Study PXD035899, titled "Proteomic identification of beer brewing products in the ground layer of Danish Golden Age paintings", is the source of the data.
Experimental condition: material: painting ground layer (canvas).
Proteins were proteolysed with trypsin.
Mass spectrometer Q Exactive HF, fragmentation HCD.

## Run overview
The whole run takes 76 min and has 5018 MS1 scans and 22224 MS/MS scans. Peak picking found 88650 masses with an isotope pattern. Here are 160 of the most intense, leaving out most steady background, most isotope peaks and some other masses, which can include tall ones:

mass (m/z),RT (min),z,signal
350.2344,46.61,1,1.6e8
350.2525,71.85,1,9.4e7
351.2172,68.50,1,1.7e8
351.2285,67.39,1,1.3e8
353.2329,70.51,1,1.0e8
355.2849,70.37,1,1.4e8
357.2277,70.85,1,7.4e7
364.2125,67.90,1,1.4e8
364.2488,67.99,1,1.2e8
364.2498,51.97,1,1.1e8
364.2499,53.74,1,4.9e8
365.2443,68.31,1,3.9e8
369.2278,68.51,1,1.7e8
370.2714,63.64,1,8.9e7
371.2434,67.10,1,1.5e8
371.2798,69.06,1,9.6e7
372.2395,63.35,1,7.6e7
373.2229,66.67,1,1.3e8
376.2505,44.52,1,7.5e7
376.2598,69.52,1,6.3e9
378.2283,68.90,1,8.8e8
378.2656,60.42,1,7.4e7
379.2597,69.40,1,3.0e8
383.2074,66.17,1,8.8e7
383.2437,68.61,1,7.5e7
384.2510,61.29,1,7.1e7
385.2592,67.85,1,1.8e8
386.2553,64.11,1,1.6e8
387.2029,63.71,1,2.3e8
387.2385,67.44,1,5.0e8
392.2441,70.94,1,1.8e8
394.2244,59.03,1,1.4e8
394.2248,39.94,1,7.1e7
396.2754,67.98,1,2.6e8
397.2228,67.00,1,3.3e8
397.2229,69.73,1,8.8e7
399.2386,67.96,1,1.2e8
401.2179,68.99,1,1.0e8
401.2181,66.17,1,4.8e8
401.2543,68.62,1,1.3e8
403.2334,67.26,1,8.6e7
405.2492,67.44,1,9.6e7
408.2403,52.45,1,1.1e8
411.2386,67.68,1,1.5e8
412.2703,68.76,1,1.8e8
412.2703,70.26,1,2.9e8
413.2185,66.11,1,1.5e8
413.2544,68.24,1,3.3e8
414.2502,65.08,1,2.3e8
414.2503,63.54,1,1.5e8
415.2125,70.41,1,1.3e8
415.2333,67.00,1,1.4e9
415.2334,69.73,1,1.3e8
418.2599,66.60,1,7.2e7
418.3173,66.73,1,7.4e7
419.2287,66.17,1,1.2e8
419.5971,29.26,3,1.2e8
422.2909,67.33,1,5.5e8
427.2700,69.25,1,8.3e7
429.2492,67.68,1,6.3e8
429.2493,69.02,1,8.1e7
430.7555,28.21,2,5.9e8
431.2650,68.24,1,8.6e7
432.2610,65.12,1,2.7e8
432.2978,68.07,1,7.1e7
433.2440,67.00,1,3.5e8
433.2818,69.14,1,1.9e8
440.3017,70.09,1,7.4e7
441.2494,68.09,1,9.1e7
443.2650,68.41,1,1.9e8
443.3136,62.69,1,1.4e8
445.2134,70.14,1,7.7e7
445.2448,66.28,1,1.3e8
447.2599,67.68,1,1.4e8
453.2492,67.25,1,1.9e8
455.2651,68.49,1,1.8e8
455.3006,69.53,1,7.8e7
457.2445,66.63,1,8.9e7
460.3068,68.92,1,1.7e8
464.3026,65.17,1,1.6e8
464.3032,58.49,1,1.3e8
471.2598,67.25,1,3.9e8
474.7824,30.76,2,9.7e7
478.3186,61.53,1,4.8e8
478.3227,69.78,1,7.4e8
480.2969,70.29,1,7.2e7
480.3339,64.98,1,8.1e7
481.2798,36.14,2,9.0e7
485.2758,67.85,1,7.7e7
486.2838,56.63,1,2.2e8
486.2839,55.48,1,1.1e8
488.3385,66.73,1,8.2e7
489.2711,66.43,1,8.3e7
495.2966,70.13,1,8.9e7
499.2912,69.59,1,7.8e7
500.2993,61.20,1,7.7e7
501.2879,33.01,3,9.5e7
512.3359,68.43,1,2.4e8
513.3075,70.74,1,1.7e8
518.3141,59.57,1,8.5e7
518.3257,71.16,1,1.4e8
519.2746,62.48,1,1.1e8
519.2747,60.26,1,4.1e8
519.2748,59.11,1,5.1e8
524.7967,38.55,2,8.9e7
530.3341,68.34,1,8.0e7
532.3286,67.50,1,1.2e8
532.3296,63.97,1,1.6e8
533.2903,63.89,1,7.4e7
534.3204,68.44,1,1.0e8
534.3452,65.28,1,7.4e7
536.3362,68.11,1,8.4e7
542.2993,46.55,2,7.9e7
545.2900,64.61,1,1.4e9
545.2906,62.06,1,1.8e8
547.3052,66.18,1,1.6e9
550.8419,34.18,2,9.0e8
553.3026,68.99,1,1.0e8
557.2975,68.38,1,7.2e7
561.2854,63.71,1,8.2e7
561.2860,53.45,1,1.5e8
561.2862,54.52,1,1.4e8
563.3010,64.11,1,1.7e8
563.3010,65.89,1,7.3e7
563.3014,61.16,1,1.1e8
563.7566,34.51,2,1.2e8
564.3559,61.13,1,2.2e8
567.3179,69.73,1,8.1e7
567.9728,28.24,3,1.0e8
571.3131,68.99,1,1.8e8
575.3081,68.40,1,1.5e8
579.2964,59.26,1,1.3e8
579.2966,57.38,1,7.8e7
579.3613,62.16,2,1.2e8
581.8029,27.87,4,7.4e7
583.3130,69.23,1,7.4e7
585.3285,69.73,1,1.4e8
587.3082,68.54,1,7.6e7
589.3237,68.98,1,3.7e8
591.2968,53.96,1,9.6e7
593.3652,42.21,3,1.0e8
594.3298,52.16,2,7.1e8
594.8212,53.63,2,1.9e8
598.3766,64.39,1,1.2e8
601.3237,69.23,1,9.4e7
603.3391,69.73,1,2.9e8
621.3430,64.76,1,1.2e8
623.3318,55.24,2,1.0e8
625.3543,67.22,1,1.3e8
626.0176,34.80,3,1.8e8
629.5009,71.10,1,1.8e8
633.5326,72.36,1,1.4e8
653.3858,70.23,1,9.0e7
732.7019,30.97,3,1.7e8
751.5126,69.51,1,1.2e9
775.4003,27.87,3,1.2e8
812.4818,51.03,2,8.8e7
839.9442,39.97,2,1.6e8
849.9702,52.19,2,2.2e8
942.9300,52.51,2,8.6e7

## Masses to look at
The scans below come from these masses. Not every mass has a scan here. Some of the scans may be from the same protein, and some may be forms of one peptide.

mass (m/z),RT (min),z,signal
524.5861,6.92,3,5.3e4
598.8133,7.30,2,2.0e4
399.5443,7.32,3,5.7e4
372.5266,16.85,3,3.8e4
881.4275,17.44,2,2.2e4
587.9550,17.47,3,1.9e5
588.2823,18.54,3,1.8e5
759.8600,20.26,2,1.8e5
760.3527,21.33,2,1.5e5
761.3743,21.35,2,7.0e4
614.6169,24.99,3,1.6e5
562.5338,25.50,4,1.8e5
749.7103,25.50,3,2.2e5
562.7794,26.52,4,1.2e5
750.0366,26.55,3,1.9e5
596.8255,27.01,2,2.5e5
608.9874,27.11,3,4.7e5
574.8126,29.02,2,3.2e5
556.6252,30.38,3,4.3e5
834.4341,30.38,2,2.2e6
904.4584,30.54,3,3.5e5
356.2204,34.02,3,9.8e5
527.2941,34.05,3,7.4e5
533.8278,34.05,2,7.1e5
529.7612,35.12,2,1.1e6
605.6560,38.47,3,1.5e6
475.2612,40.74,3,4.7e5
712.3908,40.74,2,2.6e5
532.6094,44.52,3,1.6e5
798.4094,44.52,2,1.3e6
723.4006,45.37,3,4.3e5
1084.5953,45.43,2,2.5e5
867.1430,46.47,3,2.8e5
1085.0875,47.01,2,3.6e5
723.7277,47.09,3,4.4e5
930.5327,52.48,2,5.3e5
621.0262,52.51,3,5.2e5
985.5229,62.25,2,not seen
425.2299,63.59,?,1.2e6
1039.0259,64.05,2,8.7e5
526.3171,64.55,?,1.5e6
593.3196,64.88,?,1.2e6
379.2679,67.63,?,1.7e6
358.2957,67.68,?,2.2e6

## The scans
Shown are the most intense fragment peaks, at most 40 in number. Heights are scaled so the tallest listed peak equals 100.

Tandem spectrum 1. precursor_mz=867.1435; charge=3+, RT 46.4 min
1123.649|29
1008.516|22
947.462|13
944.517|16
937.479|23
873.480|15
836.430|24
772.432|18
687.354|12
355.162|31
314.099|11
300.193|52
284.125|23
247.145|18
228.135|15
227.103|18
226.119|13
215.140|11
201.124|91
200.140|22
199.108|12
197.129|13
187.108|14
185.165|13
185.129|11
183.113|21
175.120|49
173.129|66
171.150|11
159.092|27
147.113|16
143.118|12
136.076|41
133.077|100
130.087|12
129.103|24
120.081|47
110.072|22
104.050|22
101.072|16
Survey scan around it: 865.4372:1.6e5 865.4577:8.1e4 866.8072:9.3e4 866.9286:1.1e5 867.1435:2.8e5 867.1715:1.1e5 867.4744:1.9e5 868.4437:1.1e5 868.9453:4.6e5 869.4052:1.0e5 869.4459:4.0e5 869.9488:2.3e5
Sequence: SIVVGDTRVPVPEGALATGGVM(ox)LSTR selected as M+1 [fairly high, 90%]
Peak annotations: b2 (201.124), a2 (173.129), b3 (300.193), y1 (175.120), internal PEGA (355.162), b11 (1123.649), y8 (836.430), internal PEG (284.125), y9 (937.479), y10 (1008.516), b2-H2O (183.113), internal PE (227.103), y8-CH4SO (772.432), y10-CH4SO (944.517), b18-NH3(2+) (873.480), internal VP (197.129), internal PE-CO (199.108), internal AL (185.129)

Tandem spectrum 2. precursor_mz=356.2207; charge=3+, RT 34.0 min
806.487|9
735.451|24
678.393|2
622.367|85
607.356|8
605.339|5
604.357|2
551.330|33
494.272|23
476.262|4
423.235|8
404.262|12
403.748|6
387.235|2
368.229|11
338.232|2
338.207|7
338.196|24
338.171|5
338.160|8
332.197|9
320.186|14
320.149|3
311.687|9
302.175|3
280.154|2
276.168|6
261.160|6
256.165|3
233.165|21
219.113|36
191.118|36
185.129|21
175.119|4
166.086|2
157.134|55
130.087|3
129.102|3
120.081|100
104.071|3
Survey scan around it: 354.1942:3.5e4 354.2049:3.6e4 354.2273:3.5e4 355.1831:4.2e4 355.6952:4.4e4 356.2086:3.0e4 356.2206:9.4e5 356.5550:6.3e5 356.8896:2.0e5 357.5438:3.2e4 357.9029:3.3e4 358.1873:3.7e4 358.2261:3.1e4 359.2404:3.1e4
Sequence: IFAIAFTRK [high, 99%]
Peak annotations: imm(F) (120.081), y5 (622.367), internal AI-CO (157.134), internal FA (219.113), internal FA-CO (191.118), y4 (551.330), y6 (735.451), a2 (233.165), internal AI (185.129), y3 (404.262), y6(2+) (368.229), y5(2+) (311.687), y7 (806.487), b3 (332.197), y7(2+) (403.748), y4(2+) (276.168), b2 (261.160), y5-NH3 (605.339), internal AFTR (476.262), y1-H2O (129.102), internal AIA (256.165), y1-NH3 (130.087), y3-NH3 (387.235), y5-H2O (604.357)

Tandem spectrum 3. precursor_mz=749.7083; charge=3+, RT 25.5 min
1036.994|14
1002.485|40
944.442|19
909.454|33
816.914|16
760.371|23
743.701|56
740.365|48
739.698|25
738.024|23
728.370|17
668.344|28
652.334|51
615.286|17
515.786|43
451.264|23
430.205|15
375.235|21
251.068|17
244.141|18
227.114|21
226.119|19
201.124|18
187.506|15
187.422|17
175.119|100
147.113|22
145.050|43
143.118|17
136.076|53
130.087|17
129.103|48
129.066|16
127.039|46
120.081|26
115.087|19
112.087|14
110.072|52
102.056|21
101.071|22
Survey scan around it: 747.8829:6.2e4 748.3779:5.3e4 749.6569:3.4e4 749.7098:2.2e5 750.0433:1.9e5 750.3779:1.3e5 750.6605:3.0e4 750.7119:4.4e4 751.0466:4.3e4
Sequence: SRGEGQISEGSEEQIRELSR [fairly high, 90%]
Peak annotations: y1 (175.119), prec-H2O(3+) (743.701), y11(2+) (652.334), y8(2+) (515.786), y18(2+) (1002.485), y16(2+) (909.454), y13(2+) (760.371), y7(2+) (451.264), imm(Q) (101.071), imm(E) (102.056), y3 (375.235), b2-NH3 (227.114), b9 (944.442), internal IS (201.124), b2 (244.141), b7 (728.370), b6 (615.286), y14(2+) (816.914), b4 (430.205), b19(2+) (1036.994), imm(R-NH3) (112.087)

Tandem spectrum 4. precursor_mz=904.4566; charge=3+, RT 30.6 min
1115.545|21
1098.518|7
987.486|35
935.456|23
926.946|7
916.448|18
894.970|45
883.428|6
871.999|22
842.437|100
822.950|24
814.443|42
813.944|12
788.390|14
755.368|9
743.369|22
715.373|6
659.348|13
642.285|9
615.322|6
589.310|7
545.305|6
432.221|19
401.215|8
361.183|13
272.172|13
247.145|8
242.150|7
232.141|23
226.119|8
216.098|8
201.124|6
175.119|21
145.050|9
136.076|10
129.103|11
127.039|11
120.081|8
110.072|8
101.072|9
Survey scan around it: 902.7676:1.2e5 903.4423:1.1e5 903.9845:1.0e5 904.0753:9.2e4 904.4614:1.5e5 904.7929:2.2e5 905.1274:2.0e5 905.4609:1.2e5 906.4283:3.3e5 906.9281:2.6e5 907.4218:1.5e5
Sequence: AREGETVVPGGTGGTNLQAQENLAEGR [fairly high, 90%]
Peak annotations: b8 (842.437), a8 (814.443), y9 (987.486), y19(2+) (935.456), y2 (232.141), b7 (743.369), y1 (175.119), y10 (1115.545), y4 (432.221), y8 (916.448), y7 (788.390), y6 (659.348), y3 (361.183), imm(Q) (101.072), internal TN (216.098), y19-NH3(2+) (926.946), internal LQ (242.150), y10-NH3 (1098.518), internal TV (201.124), a7 (715.373), y5 (545.305)

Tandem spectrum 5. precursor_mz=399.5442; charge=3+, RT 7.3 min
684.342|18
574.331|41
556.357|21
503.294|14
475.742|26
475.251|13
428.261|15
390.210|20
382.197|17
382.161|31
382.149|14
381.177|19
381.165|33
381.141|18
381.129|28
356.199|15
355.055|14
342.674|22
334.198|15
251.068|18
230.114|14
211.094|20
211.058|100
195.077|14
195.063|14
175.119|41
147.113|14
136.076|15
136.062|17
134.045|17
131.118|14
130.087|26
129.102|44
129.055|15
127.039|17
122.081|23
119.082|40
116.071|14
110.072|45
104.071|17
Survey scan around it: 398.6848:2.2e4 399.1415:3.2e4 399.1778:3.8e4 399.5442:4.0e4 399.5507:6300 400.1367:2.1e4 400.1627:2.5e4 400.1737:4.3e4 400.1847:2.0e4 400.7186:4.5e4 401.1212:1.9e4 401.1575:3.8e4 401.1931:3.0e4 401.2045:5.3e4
Sequence: TQQAGHAIQSR [high, 99%]
Peak annotations: imm(H) (110.072), y5 (574.331), y1 (175.119), y9-NH3(2+) (475.742), y3 (390.210), y6(2+) (356.199), b2 (230.114), y4 (503.294), y9-H2O(2+) (475.251)

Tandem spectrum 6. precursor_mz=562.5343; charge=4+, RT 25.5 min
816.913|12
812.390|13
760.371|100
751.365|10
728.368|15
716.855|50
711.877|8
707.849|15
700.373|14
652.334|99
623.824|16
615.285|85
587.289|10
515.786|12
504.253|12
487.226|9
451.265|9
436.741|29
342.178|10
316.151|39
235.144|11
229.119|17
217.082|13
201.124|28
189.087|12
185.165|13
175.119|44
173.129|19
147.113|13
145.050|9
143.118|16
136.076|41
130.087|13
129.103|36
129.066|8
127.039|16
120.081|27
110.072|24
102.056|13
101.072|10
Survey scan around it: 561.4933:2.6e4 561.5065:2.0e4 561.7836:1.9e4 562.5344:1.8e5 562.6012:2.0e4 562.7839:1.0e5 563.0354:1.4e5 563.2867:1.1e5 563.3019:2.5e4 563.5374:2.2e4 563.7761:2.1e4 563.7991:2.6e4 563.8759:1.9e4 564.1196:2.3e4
Same neutral mass as scan 3, in a different charge state and at about the same time. Recurring here: that scan's b6, b7, y1, y7(2+), y8(2+), y11(2+), y13(2+) and y14(2+).
Sequence: SRGEGQISEGSEEQIRELSR [fairly high, 90%]
Peak annotations: y13(2+) (760.371), y11(2+) (652.334), b6 (615.285), y12(2+) (716.855), y1 (175.119), internal IS (201.124), internal IS-CO (173.129), y10(2+) (623.824), y12-H2O(2+) (707.849), b7 (728.368), a7 (700.373), internal SE (217.082), imm(E) (102.056), y14(2+) (816.913), internal SE-CO (189.087), y8(2+) (515.786), imm(Q) (101.072), y13-H2O(2+) (751.365), a6 (587.289), b5 (487.226), y7(2+) (451.265)

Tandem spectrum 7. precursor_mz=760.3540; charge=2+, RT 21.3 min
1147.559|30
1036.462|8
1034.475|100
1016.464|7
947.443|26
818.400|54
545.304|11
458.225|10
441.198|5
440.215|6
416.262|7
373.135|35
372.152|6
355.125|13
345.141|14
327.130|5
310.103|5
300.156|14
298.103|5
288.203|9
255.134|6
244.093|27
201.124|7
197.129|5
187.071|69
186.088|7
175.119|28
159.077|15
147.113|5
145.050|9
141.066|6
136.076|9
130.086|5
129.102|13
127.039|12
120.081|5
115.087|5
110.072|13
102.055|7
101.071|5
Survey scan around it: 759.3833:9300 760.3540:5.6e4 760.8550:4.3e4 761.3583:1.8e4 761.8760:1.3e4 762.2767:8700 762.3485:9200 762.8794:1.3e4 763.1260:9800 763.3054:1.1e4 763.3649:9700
Sequence: GEGQ(deam)ISEGSEEQIR [fairly high, 95%] or GEGQISEGSEEQIR selected as M+1 [very low, 5%]
Peak annotations, assuming the first: y9 (1034.475), b2 (187.071), y7 (818.400), b4 (373.135), y10 (1147.559), y1 (175.119), b3 (244.093), y8 (947.443), a2 (159.077), internal GQ(deam)I (300.156), a4 (345.141), b4-H2O (355.125), y4 (545.304), y2 (288.203), y9-H2O (1016.464), imm(E) (102.055), y3 (416.262), internal IS (201.124), imm(Q) (101.071)

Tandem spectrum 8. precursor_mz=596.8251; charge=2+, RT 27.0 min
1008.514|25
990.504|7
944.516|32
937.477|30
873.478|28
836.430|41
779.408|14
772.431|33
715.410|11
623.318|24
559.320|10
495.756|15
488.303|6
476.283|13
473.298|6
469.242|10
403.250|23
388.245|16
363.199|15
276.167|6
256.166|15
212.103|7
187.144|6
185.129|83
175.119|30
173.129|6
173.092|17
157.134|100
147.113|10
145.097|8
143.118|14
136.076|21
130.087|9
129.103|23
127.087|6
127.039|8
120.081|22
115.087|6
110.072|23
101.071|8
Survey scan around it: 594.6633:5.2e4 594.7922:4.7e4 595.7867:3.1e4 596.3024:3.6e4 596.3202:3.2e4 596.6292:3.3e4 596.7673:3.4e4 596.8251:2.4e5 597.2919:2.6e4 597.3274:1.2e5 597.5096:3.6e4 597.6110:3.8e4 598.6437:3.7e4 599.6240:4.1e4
Sequence: ALATGGVM(ox)LSTR [high, 99%]
Peak annotations: a2 (157.134), b2 (185.129), y8 (836.430), y8-CH4SO (772.431), y10-CH4SO (944.516), y9 (937.477), y1 (175.119), y9-CH4SO (873.478), y10 (1008.514), y5 (623.318), internal AT (173.092), b3 (256.166), y10-H2O(2+) (495.756), y3 (363.199), y7 (779.408), y4 (476.283), y7-CH4SO (715.410), y9(2+) (469.242), y5-CH4SO (559.320), internal AT-CO (145.097), y10-H2O (990.504), y2 (276.167)

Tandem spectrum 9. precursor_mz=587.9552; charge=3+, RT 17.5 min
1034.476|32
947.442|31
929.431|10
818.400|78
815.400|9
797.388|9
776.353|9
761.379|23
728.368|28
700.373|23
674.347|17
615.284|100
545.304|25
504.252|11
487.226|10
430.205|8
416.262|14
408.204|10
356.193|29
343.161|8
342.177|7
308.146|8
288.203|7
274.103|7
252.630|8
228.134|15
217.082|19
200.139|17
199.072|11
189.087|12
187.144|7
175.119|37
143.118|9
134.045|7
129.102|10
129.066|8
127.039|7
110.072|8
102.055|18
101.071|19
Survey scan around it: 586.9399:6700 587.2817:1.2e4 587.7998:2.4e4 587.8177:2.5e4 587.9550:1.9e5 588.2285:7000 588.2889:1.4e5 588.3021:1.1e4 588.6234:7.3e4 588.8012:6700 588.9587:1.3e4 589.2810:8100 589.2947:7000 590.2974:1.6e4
Compared with scan 3, this peptide measures about 485.26 Da lighter. Recurring here: scan 3's b4, b6, b7 and y1.
Sequence: SRGEGQISEGSEEQIR [high, 99%]
Peak annotations: b6 (615.284), y7 (818.400), y1 (175.119), y9 (1034.476), y8 (947.442), b7 (728.368), y4 (545.304), y6 (761.379), a7 (700.373), internal SE (217.082), imm(Q) (101.071), imm(E) (102.055), y5 (674.347), y3 (416.262), internal SE-CO (189.087), internal SE-H2O (199.072), b8(2+) (408.204), b5 (487.226), y8-H2O (929.431), b8 (815.400), b8-H2O (797.388), b4 (430.205), b6(2+) (308.146), y2 (288.203), internal SEG (274.103)

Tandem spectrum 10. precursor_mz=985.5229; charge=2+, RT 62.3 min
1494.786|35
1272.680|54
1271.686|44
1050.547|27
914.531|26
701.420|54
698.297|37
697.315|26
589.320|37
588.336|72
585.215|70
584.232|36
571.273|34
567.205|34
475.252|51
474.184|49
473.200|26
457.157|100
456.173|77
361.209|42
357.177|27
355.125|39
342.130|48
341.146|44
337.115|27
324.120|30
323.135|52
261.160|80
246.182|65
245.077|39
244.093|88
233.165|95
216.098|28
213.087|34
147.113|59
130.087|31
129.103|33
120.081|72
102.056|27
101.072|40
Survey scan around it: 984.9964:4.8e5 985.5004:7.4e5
Sequence: FLSQPFTVAQ(deam)VFTGIEGK [very low, 35%] or none of these [medium, 65%]
Peak annotations: a2 (233.165), b2 (261.160), imm(F) (120.081), y1 (147.113), imm(Q) (101.072), y14 (1494.786), y1-H2O (129.103), y1-NH3 (130.087), y10 (1050.547), imm(E) (102.056), internal GIEG (357.177)

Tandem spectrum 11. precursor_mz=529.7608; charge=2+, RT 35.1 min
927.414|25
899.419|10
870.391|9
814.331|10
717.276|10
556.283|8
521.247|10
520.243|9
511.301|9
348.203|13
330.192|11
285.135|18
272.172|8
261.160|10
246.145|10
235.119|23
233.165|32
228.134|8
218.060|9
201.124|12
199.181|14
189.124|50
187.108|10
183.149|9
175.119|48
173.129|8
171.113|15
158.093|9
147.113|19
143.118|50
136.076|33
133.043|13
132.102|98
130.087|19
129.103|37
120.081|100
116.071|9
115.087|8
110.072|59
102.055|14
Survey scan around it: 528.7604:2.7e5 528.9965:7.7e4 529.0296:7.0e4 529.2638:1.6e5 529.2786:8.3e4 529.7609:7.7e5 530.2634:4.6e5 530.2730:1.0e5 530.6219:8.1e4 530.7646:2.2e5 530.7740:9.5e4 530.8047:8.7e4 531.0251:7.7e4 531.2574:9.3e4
Sequence: LPHFTGC(cam)GGL [fairly high, 90%]
Peak annotations: imm(F) (120.081), y1 (132.102), imm(H) (110.072), y2 (189.124), b9 (927.414), internal PH (235.119), internal HF (285.135), y2-H2O (171.113), imm(C(cam)) (133.043), b3 (348.203), b3-H2O (330.192), y3 (246.145), a9 (899.419), prec-NH3(2+) (521.247), a2 (183.149), b8 (870.391), internal GC(cam) (218.060), y3-H2O (228.134)

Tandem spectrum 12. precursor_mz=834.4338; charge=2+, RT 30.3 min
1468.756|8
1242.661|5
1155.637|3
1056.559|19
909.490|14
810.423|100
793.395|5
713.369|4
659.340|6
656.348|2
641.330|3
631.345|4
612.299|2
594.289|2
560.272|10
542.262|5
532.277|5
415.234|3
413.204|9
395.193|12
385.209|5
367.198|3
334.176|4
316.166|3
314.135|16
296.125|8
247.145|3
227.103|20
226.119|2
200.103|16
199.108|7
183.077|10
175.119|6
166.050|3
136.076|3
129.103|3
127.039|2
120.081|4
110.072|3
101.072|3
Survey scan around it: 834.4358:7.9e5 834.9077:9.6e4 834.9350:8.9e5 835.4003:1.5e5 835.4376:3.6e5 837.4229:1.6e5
Sequence: AQPESVFVPGPQQQR [high, 99%]
Peak annotations: y7 (810.423), internal PE (227.103), y9 (1056.559), b2 (200.103), internal PES (314.135), y8 (909.490), internal PESVF (560.272), b2-NH3 (183.077), internal PESV (413.204), internal PES-H2O (296.125), y13 (1468.756), internal PE-CO (199.108), internal PESVFV (659.340), y1 (175.119), y11 (1242.661), y7-NH3 (793.395), y6 (713.369), internal SVF (334.176), imm(F) (120.081), y10 (1155.637), internal SVF-H2O (316.166), internal VF (247.145), imm(Q) (101.072), internal QP (226.119), b6-H2O (594.289), y5 (656.348), b6 (612.299)

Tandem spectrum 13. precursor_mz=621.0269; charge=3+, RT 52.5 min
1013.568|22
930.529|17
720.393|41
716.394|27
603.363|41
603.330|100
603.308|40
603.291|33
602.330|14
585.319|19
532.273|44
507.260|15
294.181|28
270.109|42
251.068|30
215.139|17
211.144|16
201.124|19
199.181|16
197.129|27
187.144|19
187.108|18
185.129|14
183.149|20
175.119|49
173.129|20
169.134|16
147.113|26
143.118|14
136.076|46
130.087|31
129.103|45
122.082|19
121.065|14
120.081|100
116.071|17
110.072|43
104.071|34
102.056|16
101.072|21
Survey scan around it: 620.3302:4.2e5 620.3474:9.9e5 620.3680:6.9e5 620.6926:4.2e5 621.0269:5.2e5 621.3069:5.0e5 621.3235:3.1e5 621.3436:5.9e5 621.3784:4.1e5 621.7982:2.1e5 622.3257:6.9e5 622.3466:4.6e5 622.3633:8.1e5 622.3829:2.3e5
Sequence: VPPPETVPLTLLAGAQEK selected as M+1 [fairly high, 90%]
Peak annotations: y1-H2O (129.103), y5 (532.273), b7 (720.393), y6 (603.308), y1-NH3 (130.087), b3 (294.181), b2 (197.129), y7 (716.394), y1 (147.113), b10-H2O (1013.568), imm(Q) (101.072), b9 (930.529), a2 (169.134), imm(E) (102.056)

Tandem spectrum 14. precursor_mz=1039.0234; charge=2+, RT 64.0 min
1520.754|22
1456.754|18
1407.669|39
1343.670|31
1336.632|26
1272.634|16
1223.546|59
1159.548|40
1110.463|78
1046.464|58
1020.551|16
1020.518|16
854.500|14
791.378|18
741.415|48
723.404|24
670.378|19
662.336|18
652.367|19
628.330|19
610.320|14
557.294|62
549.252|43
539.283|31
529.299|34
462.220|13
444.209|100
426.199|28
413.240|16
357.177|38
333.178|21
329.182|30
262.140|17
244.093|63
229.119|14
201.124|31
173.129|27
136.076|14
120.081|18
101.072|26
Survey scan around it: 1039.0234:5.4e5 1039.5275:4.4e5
Sequence: SLQDIIAILGM(ox)DELSEADK [fairly high, 90%]
Peak annotations: b4 (444.209), y10 (1110.463), internal QD (244.093), b5 (557.294), y11 (1223.546), y10-CH4SO (1046.464), b7 (741.415), y5 (549.252), y11-CH4SO (1159.548), y13 (1407.669), internal LQD (357.177), a5 (529.299), b5-H2O (539.283), b2 (201.124), y13-CH4SO (1343.670), b3 (329.182), b4-H2O (426.199), a2 (173.129), y12 (1336.632), imm(Q) (101.072), b7-H2O (723.404), y14 (1520.754), y3 (333.178), b6 (670.378), b6-H2O (652.367), y14-CH4SO (1456.754), y6 (662.336), y7 (791.378), y2 (262.140), y12-CH4SO (1272.634), internal DIIA (413.240), b8 (854.500), internal DI (229.119), y4 (462.220)

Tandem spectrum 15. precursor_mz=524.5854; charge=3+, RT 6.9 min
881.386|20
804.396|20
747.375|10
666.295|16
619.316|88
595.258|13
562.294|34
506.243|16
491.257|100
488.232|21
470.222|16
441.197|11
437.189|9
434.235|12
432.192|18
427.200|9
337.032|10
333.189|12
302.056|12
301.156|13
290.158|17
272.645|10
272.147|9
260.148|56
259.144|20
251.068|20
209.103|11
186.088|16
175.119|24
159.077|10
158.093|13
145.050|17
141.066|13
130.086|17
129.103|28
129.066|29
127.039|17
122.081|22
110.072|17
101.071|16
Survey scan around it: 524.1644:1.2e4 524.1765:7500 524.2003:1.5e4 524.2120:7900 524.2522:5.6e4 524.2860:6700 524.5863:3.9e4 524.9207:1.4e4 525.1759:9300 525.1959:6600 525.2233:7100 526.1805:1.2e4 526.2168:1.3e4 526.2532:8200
Sequence: AGGGGHTGATGGAGAGTGTR selected as M+1 [high, 99%]
Peak annotations: y5 (491.257), y7 (619.316), y6 (562.294), b2 (129.066), y1 (175.119), b12 (881.386), y10 (804.396), b12-H2O(2+) (432.192), imm(H) (110.072), a2 (101.071), b3 (186.088), b9 (666.295), a3 (158.093), y7-H2O(2+) (301.156), b8 (595.258), internal TG-H2O (141.066), y4 (434.235), y3 (333.189), b12(2+) (441.197), y9 (747.375), internal TG (159.077), y6-H2O(2+) (272.645), b6 (437.189)

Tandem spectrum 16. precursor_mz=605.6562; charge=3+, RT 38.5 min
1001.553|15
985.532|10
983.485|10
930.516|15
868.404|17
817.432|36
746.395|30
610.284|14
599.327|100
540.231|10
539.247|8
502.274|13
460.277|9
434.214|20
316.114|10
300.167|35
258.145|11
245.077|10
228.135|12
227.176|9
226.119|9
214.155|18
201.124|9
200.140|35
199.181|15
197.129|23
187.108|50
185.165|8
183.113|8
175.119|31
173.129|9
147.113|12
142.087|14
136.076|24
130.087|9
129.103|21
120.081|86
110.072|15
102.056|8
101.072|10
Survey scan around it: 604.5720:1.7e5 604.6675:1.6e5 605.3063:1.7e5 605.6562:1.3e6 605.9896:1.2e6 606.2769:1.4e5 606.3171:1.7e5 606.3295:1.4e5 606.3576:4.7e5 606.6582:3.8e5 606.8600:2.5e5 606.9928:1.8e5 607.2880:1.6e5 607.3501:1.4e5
Sequence: QLDEAAK(cm)ALAFPQQAR [low, 40%] or none of these [low, 60%]
Peak annotations: y5 (599.327), imm(F) (120.081), y7 (817.432), y5(2+) (300.167), y1 (175.119), y6 (746.395), b8-H2O(2+) (434.214), a2 (214.155), b8-NH3 (868.404), y9 (1001.553), y8 (930.516), b6-H2O (610.284), y4 (502.274), internal AK(cm) (258.145), internal DE (245.077), internal DEA (316.114), a1 (101.072), b5-NH3 (540.231), internal PQ (226.119), imm(E) (102.056), b5-H2O (539.247)

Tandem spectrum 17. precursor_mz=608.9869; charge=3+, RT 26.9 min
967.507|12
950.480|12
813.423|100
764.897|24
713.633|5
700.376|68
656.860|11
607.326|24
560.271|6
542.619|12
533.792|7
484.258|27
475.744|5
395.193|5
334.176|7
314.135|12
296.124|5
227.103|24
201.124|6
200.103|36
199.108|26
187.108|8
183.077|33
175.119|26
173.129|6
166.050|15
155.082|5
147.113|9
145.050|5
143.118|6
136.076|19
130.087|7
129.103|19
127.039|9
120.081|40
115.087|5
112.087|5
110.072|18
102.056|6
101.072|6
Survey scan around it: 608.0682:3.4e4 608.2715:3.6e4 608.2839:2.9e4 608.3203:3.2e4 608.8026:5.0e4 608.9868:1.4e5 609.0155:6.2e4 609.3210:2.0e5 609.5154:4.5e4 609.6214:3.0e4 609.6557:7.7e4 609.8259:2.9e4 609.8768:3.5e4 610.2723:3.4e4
Sequence: AQPESVFVPGPQQQ(deam)RR [very low, 10%] or AQPESVFVPGPQQ(deam)QRR [very low, 10%] or AQPESVFVPGPQ(deam)QQRR [very low, 10%] or none of these [medium, 70%]
Peak annotations, assuming the first: y12(2+) (700.376), imm(F) (120.081), b2 (200.103), b2-NH3 (183.077), y8(2+) (484.258), y1 (175.119), internal PE-CO (199.108), y10(2+) (607.326), internal PE (227.103), y13(2+) (764.897), y8-NH3 (950.480), internal PES (314.135), y14(3+) (542.619), y8 (967.507), y11(2+) (656.860), internal SV (187.108), y9(2+) (533.792), internal SVF (334.176), imm(E) (102.056), imm(Q) (101.072), internal PESVF (560.271), y8-NH3(2+) (475.744), imm(R-NH3) (112.087), internal PES-H2O (296.124), internal PG (155.082)

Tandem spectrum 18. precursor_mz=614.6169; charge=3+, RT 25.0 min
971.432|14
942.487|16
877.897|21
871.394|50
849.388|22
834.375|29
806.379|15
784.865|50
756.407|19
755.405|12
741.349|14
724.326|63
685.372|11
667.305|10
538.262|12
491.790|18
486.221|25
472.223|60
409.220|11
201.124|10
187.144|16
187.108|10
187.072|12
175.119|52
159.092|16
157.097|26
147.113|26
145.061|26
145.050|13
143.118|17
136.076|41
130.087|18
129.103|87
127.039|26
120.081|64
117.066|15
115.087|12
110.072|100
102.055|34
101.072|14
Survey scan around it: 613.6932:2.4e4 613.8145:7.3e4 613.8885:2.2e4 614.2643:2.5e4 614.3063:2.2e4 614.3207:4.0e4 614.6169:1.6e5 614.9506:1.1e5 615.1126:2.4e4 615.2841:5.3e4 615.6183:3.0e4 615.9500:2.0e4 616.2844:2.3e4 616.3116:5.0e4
Sequence: SGESGRPYHFGEESFR [high, 99%]
Peak annotations: imm(H) (110.072), imm(F) (120.081), y6 (724.326), y1 (175.119), y7 (871.394), y13(2+) (784.865), imm(Y) (136.076), imm(E) (102.055), b8 (834.375), b2 (145.061), b9(2+) (486.221), y14(2+) (849.388), y15(2+) (877.897), a2 (117.066), a8 (806.379), y12(2+) (741.349), b9 (971.432), internal GE (187.072), y4 (538.262), y3 (409.220), y5 (667.305)

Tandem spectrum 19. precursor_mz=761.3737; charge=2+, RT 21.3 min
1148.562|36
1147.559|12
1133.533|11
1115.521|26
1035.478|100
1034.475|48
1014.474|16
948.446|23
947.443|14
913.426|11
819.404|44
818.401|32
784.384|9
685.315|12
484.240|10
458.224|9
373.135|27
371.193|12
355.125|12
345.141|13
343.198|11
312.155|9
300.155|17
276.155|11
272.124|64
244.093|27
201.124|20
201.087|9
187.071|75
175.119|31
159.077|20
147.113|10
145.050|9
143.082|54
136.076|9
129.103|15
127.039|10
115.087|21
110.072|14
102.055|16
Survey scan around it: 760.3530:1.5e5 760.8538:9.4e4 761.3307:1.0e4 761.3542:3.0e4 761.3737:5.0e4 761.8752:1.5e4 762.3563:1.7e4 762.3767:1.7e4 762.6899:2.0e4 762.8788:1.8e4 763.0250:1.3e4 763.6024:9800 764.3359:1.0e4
Sequence: GEGQISEGSEEQIR selected as M+3 [low, 60%] or GEGQ(deam)ISEGSEEQIR selected as M+2 [very low, 25%]
Peak annotations, assuming the first: y9 M+1 (1035.478), b2 (187.071), y9 (1034.475), y7 M+1 (819.404), y10 M+1 (1148.562), y7 (818.401), y1 (175.119), b3 (244.093), y8 M+1 (948.446), a2 (159.077), imm(E) (102.055), y8 (947.443), y10 (1147.559), b4-NH3 (355.125), internal EQI (371.193), internal QISE (458.224)

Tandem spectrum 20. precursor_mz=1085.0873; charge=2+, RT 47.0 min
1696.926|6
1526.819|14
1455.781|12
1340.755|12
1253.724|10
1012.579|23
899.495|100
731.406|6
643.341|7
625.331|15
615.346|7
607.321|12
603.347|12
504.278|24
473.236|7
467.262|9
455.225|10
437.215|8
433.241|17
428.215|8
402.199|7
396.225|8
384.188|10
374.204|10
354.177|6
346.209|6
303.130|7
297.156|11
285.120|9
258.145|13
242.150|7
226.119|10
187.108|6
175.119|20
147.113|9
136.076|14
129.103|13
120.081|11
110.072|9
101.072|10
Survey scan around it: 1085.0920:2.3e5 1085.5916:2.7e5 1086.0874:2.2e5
Sequence: GSTGVAGLADSGLALPAQVASAQK [high, 99%]
Peak annotations: y9 (899.495), y5 (504.278), y10 (1012.579), y4 (433.241), b8-H2O (625.331), y16 (1526.819), y1-H2O (129.103), y2-NH3 (258.145), y6 (603.347), y14 (1340.755), y15 (1455.781), internal PAQ (297.156), imm(Q) (101.072), b5-H2O (384.188), y13 (1253.724), a5 (374.204), b6-H2O (455.225), y1 (147.113), internal PAQVA (467.262), b4-H2O (285.120), internal PAQV (396.225), b4 (303.130), b5 (402.199), a8 (615.346), internal AGL (242.150), b6 (473.236), b8 (643.341), y18 (1696.926), y3 (346.209), y7 (731.406)

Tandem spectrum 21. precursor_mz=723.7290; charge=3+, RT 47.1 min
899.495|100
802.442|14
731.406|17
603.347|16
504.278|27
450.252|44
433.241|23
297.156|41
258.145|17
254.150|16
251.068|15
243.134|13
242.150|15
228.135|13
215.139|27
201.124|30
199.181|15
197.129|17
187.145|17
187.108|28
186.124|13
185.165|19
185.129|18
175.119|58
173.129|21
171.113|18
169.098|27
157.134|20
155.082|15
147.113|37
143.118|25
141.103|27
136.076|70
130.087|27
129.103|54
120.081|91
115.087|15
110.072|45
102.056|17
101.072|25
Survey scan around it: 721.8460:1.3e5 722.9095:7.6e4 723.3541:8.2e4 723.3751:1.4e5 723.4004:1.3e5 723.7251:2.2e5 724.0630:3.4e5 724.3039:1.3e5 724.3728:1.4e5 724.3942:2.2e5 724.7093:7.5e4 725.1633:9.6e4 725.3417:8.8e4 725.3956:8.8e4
Same neutral mass as scan 20, at another charge and at about the same time. Shared peaks include that scan's y1, y4, y5, y6, y7 and y9.
Sequence: GSTGVAGLADSGLALPAQVASAQK [fairly high, 90%]
Peak annotations: y9 (899.495), y1-H2O (129.103), y9(2+) (450.252), internal PAQ (297.156), y1 (147.113), y1-NH3 (130.087), y5 (504.278), imm(Q) (101.072), y4 (433.241), y7 (731.406), y2-NH3 (258.145), y6 (603.347), internal AGL (242.150), y8 (802.442), internal GVA (228.135)

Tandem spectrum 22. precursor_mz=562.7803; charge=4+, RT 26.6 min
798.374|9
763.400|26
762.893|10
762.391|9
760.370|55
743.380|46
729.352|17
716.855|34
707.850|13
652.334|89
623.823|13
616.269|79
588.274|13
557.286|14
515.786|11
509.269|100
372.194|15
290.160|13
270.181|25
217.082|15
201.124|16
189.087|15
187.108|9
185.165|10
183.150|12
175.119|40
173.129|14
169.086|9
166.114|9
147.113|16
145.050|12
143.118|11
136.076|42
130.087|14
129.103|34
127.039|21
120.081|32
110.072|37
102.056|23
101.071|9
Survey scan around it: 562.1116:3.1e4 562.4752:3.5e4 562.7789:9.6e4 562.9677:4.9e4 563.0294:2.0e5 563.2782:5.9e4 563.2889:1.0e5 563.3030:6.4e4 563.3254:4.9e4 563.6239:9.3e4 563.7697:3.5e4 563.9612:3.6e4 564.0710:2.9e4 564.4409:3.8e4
Compared with scan 6, the neutral mass is about 0.98 Da heavier. The peaks in common include scan 6's y1, y8(2+), y10(2+), y11(2+), y12(2+) and y13(2+). Shifted by that mass: that scan's b6 to 616.269, b7 to 729.352.
Sequence: SRGEGQ(deam)ISEGSEEQIRELSR [fairly high, 85%] or none of these [very low, 15%]
Peak annotations: y11(2+) (652.334), b6 (616.269), y13(2+) (760.370), y1 (175.119), y12(2+) (716.855), imm(E) (102.056), b7 (729.352), y12-H2O(2+) (707.850), a6 (588.274), y10(2+) (623.823), y8(2+) (515.786), b8-H2O (798.374), imm(Q) (101.071)

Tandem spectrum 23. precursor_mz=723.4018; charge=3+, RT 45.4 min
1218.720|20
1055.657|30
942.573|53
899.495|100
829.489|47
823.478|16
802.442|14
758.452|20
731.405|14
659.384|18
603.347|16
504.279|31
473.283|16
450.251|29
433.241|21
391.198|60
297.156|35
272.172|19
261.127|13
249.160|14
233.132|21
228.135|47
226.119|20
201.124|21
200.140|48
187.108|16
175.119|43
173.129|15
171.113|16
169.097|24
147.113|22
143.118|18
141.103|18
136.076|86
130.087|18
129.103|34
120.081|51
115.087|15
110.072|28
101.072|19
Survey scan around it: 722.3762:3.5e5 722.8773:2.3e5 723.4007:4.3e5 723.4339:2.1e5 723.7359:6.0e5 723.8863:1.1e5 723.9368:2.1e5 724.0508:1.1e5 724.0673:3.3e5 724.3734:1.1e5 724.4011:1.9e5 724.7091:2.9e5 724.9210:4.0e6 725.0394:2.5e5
Sequence: GSTGVAGLANSGLALPAQVASAQK [fairly high, 90%]
Peak annotations: y9 (899.495), internal GVA (228.135), internal PAQ (297.156), y1-H2O (129.103), y5 (504.279), y9(2+) (450.251), y1 (147.113), y4 (433.241), imm(Q) (101.072), y1-NH3 (130.087), y6 (603.347), y8 (802.442), y7 (731.405)

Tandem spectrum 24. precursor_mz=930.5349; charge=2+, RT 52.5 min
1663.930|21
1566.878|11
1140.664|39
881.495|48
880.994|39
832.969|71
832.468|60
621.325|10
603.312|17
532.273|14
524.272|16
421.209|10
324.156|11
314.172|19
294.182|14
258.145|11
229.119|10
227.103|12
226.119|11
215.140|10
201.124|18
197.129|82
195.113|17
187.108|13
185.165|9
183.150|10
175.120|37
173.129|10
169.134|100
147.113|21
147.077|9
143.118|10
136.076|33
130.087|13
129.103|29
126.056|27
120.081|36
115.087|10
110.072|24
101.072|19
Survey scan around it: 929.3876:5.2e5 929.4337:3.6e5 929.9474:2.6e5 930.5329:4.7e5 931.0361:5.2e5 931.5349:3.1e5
Sequence: VPPPETVPLTLLAGAQEK [fairly high, 90%]
Peak annotations: a2 (169.134), b2 (197.129), y16(2+) M+1 (832.969), y16(2+) (832.468), y17(2+) M+1 (881.495), y17(2+) (880.994), y11 (1140.664), y1-H2O (129.103), y16 (1663.930), y1 (147.113), imm(Q) (101.072), internal TV (201.124), y6 (603.312), internal PP (195.113), internal PPETV (524.272), y5 (532.273), b3 (294.182), y1-NH3 (130.087), internal PE (227.103), internal PPE (324.156), y2-H2O (258.145), y15 (1566.878), b6 (621.325), internal PPPE (421.209), internal LT (215.140), internal TV-CO (173.129)

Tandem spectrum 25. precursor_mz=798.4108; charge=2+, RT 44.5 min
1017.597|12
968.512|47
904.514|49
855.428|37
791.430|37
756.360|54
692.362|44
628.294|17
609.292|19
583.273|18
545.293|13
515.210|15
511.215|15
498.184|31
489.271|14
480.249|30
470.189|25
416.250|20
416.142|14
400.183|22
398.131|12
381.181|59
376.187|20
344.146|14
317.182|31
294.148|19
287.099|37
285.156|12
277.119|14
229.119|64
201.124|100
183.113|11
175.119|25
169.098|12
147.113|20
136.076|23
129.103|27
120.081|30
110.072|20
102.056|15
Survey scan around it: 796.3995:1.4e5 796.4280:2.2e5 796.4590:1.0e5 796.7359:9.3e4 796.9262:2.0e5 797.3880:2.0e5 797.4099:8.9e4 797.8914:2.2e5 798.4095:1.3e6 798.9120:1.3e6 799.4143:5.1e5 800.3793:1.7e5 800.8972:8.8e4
Sequence: VEDGNILVFQ(deam)VSM(ox)K [high, 99%]
Peak annotations: a2 (201.124), b2 (229.119), y3 (381.181), y6 (756.360), y8-CH4SO (904.514), y8 (968.512), y6-CH4SO (692.362), y7 (855.428), y7-CH4SO (791.430), internal DGN (287.099), b5-NH3 (498.184), y3-CH4SO (317.182), y4 (480.249), imm(F) (120.081), y1-H2O (129.103), internal DGNI (400.183), y1 (147.113), y4-CH4SO (416.250), internal VFQ(deam) (376.187), y5 (609.292), y2 (294.148), b6 (628.294), b5 (515.210), imm(E) (102.056), internal EDGN (416.142), y2-NH3 (277.119), b3 (344.146), internal LVFQ(deam) (489.271), y5-CH4SO (545.293), internal GNI (285.156), y9-CH4SO (1017.597)

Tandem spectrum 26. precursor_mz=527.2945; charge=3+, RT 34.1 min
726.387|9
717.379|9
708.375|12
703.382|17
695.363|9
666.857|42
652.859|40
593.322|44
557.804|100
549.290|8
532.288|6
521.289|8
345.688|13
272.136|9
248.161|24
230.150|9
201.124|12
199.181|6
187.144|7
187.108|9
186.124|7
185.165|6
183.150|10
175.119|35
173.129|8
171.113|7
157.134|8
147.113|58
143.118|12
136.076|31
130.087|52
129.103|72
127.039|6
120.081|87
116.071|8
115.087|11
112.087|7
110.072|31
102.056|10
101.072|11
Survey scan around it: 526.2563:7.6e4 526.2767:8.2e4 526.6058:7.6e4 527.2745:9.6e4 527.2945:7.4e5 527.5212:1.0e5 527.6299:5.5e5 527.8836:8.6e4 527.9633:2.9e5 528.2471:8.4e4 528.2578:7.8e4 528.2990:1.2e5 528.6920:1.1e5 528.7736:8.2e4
Sequence: RDVYRPLVDAFTK [high, 99%]
Peak annotations: b9(2+) (557.804), imm(F) (120.081), y1-H2O (129.103), y1 (147.113), y1-NH3 (130.087), b10(2+) (593.322), b11(2+) (666.857), imm(Y) (136.076), y2 (248.161), y12-H2O(2+) (703.382), b5(2+) (345.688), b12-H2O(2+) (708.375), b12(2+) (717.379), y2-H2O (230.150), b2 (272.136), y2-NH3(2+) (116.071), b9-NH3(2+) (549.290), prec-H2O(3+) (521.289), imm(R-NH3) (112.087)

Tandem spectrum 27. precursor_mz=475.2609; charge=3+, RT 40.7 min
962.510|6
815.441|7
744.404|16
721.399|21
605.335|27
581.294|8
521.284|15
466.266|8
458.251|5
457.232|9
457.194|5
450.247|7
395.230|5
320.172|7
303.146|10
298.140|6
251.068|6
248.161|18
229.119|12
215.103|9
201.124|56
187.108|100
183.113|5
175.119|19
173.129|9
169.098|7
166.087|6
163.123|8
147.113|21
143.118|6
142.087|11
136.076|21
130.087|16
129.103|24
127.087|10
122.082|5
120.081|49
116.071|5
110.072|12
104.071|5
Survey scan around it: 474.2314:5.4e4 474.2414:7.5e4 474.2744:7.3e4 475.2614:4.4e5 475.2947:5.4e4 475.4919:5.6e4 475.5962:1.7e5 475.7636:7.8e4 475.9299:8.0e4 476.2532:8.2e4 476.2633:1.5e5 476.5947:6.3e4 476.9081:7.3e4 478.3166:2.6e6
Sequence: DVYRPLVDAFTK [high, 99%]
Peak annotations: a2 (187.108), imm(F) (120.081), y10(2+) (605.335), y1-H2O (129.103), imm(Y) (136.076), y1 (147.113), y2 (248.161), y1-NH3 (130.087), b6 (744.404), b2 (215.103), y5 (581.294), y4 (466.266), internal YR (320.172), y2-NH3(2+) (116.071), y3 (395.230)

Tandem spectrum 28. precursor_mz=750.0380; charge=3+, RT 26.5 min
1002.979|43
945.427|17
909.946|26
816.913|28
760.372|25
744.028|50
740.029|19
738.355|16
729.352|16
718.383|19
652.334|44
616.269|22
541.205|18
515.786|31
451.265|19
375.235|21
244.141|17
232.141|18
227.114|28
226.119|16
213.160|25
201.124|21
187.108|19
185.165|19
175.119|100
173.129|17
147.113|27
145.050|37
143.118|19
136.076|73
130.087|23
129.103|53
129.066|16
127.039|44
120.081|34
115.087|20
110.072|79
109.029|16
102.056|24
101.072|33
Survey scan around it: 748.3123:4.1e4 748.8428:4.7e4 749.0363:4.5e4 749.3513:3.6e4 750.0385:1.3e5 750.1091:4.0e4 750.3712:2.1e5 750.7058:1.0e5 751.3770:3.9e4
The same neutral mass as scan 22, at another charge and at about the same time. Shared peaks include scan 22's b6, b7, y1, y8(2+), y11(2+) and y13(2+).
Sequence: SRGEGQ(deam)ISEGSEEQIRELSR [fairly high, 90%]
Peak annotations: y1 (175.119), prec-H2O(3+) (744.028), y11(2+) (652.334), y18(2+) (1002.979), imm(Q) (101.072), y8(2+) (515.786), b2-NH3 (227.114), y14(2+) (816.913), y16(2+) (909.946), y13(2+) (760.372), imm(E) (102.056), b6 (616.269), y3 (375.235), internal IS (201.124), y7(2+) (451.265), b9 (945.427), b2 (244.141), internal IS-CO (173.129), b7 (729.352)

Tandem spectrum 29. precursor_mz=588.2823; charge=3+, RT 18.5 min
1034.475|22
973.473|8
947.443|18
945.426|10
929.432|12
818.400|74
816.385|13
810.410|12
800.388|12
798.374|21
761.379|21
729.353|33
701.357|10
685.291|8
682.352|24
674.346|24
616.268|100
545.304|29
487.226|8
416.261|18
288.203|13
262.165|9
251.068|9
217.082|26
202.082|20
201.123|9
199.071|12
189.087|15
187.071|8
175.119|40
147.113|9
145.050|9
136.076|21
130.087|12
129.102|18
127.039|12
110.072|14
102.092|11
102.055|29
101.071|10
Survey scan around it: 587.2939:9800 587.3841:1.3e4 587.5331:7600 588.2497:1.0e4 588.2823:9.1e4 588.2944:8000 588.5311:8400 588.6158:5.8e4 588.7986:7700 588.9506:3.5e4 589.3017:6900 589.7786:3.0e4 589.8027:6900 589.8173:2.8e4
Compared with scan 9, the neutral mass is about 0.98 Da heavier. Recurring here: that scan's y2, y3, y4, y5, y6, y7, y8 and y9. Moved by the same mass: scan 9's b6 to 616.268, b7 to 729.353, b8 to 816.385.
Sequence: SRGEGQ(deam)ISEGSEEQIR [high, 98%]
Peak annotations: b6 (616.268), y7 (818.400), y1 (175.119), b7 (729.353), y4 (545.304), imm(E) (102.055), internal SE (217.082), y5 (674.346), y9 (1034.475), y6 (761.379), b8-H2O (798.374), y8 (947.443), y3 (416.261), internal SE-CO (189.087), b8 (816.385), y2 (288.203), internal SE-H2O (199.071), y8-H2O (929.432), y7-H2O (800.388), b9 (945.426), a7 (701.357), imm(Q) (101.071), internal IS (201.123), internal GE (187.071), b5 (487.226)

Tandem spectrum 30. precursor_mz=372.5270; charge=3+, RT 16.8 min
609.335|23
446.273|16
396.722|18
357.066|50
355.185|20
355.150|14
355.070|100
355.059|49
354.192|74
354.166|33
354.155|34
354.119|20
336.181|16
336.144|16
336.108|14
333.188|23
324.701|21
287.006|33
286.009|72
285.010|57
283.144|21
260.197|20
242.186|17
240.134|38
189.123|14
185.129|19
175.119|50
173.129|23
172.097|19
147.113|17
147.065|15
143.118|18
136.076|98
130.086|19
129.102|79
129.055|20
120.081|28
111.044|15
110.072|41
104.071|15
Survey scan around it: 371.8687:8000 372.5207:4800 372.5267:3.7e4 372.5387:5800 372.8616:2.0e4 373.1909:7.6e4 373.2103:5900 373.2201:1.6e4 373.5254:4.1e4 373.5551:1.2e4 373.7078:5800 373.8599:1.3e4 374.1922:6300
Sequence: GGSPAHYISAR [fairly high, 90%]
Peak annotations: imm(Y) (136.076), y1 (175.119), imm(H) (110.072), y5 (609.335), y3 (333.188), y4 (446.273)

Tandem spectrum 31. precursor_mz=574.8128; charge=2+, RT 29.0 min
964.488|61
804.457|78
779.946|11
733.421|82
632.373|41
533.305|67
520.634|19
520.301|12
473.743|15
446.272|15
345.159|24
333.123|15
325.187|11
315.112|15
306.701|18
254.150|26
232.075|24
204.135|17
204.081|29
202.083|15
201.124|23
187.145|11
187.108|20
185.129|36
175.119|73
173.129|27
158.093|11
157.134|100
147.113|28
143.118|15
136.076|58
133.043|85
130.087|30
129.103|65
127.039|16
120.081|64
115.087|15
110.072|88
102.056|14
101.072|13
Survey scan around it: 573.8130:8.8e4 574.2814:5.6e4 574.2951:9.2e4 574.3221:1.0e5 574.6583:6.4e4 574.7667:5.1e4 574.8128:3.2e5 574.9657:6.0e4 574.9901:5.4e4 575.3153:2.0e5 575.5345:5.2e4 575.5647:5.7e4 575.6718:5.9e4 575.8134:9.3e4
Sequence: ALC(cam)ATVSASLR [high, 99%]
Peak annotations: a2 (157.134), imm(C(cam)) (133.043), y7 (733.421), y8 (804.457), y1 (175.119), y5 (533.305), y9 (964.488), y6 (632.373), b2 (185.129), internal C(cam)A-CO (204.081), internal TV-CO (173.129), b3 (345.159), internal C(cam)A (232.075), internal TV (201.124), internal VS (187.108), internal C(cam)AT-H2O (315.112), internal C(cam)AT (333.123), y9-H2O(2+) (473.743), y4 (446.272), y1-NH3 (158.093)

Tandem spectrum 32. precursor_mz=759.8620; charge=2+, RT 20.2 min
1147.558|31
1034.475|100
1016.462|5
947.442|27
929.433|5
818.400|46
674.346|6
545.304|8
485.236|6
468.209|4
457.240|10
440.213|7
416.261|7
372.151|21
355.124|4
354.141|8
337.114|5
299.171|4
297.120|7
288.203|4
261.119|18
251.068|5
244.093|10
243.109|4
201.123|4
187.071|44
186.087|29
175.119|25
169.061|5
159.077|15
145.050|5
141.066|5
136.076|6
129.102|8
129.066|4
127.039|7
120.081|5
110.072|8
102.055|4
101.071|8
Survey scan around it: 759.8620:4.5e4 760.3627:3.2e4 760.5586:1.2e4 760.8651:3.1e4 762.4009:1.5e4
Compared with scan 7, this peptide measures about 0.98 Da lighter. Shared peaks include scan 7's y1, y2, y3, y4, y7, y8, y9 and y10. Moved by the same mass: scan 7's b4 to 372.151.
Sequence: GEGQISEGSEEQIR [high, 99%]
Peak annotations: y9 (1034.475), y7 (818.400), b2 (187.071), y10 (1147.558), internal GQ (186.087), y8 (947.442), y1 (175.119), b4 (372.151), a2 (159.077), b3 (244.093), a5 (457.240), b4-H2O (354.141), y4 (545.304), imm(Q) (101.071), y3 (416.261), b5 (485.236), y5 (674.346), b2-H2O (169.061), y8-H2O (929.433), y9-H2O (1016.462), b4-NH3 (355.124), b5-NH3 (468.209), y2 (288.203), internal GQI (299.171), internal IS (201.123), imm(E) (102.055)

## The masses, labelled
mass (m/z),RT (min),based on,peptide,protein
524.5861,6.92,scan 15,AGGGGHTGATGGAGAGTGTR selected as M+1,35D7.3
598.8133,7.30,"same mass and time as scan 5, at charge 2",TQQAGHAIQSR,35D7.3
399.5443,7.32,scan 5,TQQAGHAIQSR,35D7.3
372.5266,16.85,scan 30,GGSPAHYISAR,Xylanase inhibitor 725ACCN (A0A9R1K3W2)
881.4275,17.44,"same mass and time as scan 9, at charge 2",SRGEGQISEGSEEQIR,Cupin type-1 domain-containing protein (A0A9R1I1Q5)
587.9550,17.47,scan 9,SRGEGQISEGSEEQIR,Cupin type-1 domain-containing protein (A0A9R1I1Q5)
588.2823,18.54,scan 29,SRGEGQ(deam)ISEGSEEQIR,Cupin type-1 domain-containing protein (A0A9R1I1Q5)
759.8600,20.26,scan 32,GEGQISEGSEEQIR,Cupin type-1 domain-containing protein (A0A9R1I1Q5)
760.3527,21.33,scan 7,GEGQ(deam)ISEGSEEQIR,Cupin type-1 domain-containing protein (A0A9R1I1Q5)
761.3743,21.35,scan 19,GEGQISEGSEEQIR selected as M+3 (uncertain),Cupin type-1 domain-containing protein (A0A9R1I1Q5)
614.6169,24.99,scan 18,SGESGRPYHFGEESFR,Cupin type-1 domain-containing protein (A0A9R1I1Q5)
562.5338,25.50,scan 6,SRGEGQISEGSEEQIRELSR,Cupin type-1 domain-containing protein (A0A9R1I1Q5)
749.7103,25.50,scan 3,SRGEGQISEGSEEQIRELSR,Cupin type-1 domain-containing protein (A0A9R1I1Q5)
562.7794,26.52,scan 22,SRGEGQ(deam)ISEGSEEQIRELSR,Cupin type-1 domain-containing protein (A0A9R1I1Q5)
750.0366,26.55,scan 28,SRGEGQ(deam)ISEGSEEQIRELSR,Cupin type-1 domain-containing protein (A0A9R1I1Q5)
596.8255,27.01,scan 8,ALATGGVM(ox)LSTR,Xylanase inhibitor 725ACCN (A0A9R1K3W2)
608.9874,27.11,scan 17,AQPESVFVPGPQQQ(deam)RR (only a guess),"Cupin type-1 domain-containing protein (A0A9R1I1Q5), if the peptide is right"
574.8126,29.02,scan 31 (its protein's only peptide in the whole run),ALC(cam)ATVSASLR,Non-haem dioxygenase N-terminal domain-containing protein (A0A3B6NRD3) (rests on one peptide)
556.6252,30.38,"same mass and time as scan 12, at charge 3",AQPESVFVPGPQQQR,Cupin type-1 domain-containing protein (A0A9R1I1Q5)
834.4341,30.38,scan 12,AQPESVFVPGPQQQR,Cupin type-1 domain-containing protein (A0A9R1I1Q5)
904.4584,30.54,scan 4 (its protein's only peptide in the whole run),AREGETVVPGGTGGTNLQAQENLAEGR,Em protein (Q9ZR70) (rests on one peptide)
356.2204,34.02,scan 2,IFAIAFTRK,RPS1A (or a close relative)
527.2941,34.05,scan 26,RDVYRPLVDAFTK,Xylanase inhibitor 725ACCN (A0A9R1K3W2)
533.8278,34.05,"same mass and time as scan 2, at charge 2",IFAIAFTRK,RPS1A (or a close relative)
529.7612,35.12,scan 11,LPHFTGC(cam)GGL,Xylanase inhibitor 725ACCN (A0A9R1K3W2)
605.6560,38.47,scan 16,QLDEAAK(cm)ALAFPQQAR (only a guess),"Cupin type-1 domain-containing protein (A0A9R1I1Q5), if the peptide is right"
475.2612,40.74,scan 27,DVYRPLVDAFTK,Xylanase inhibitor 725ACCN (A0A9R1K3W2)
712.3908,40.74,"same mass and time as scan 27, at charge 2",DVYRPLVDAFTK,Xylanase inhibitor 725ACCN (A0A9R1K3W2)
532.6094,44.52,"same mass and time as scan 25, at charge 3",VEDGNILVFQ(deam)VSM(ox)K,RPL25
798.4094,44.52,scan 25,VEDGNILVFQ(deam)VSM(ox)K,RPL25
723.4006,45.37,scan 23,GSTGVAGLANSGLALPAQVASAQK,a variant or close relative of Xylanase inhibitor 725ACCN (A0A9R1K3W2)
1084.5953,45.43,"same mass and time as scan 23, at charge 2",GSTGVAGLANSGLALPAQVASAQK,a variant or close relative of Xylanase inhibitor 725ACCN (A0A9R1K3W2)
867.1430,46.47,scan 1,SIVVGDTRVPVPEGALATGGVM(ox)LSTR selected as M+1,a variant or close relative of Xylanase inhibitor 725ACCN (A0A9R1K3W2)
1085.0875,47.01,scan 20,GSTGVAGLADSGLALPAQVASAQK,Xylanase inhibitor 725ACCN (A0A9R1K3W2)
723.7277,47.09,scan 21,GSTGVAGLADSGLALPAQVASAQK,Xylanase inhibitor 725ACCN (A0A9R1K3W2)
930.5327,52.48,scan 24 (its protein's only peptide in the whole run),VPPPETVPLTLLAGAQEK,Pectin acetylesterase (A0A9R1FEP8) (rests on one peptide)
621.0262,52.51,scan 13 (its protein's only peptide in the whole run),VPPPETVPLTLLAGAQEK selected as M+1,Pectin acetylesterase (A0A9R1FEP8) (rests on one peptide)
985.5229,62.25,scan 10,FLSQPFTVAQ(deam)VFTGIEGK (only a guess),"ATP synthase subunit beta (F2EFA8), if the peptide is right"
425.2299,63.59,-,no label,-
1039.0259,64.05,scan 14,SLQDIIAILGM(ox)DELSEADK,ATP synthase subunit beta (F2EFA8)
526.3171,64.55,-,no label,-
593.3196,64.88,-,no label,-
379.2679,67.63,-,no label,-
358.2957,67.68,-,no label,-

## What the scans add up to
- Scans 1, 8, 11, 20, 21, 23, 26, 27 and 30: 8 peptides of Xylanase inhibitor 725ACCN (LOC123075533, A0A9R1K3W2, Triticum aestivum) or of its close relatives.
- Scans 3, 6, 7, 9, 12, 18, 19, 22, 28, 29 and 32: 5 peptides of Cupin type-1 domain-containing protein (CFC21_079957, A0A9R1I1Q5, Triticum aestivum). These scans cover residues 49-64, 223-242 and 473-487 of its 492 residues. Scans 16 and 17 may belong here too.
- Scans 5 and 15: 2 peptides of Oleosin (35D7.3, I3NM41, Triticum aestivum). These scans cover residues 154-164 and 170-189 of its 192 residues.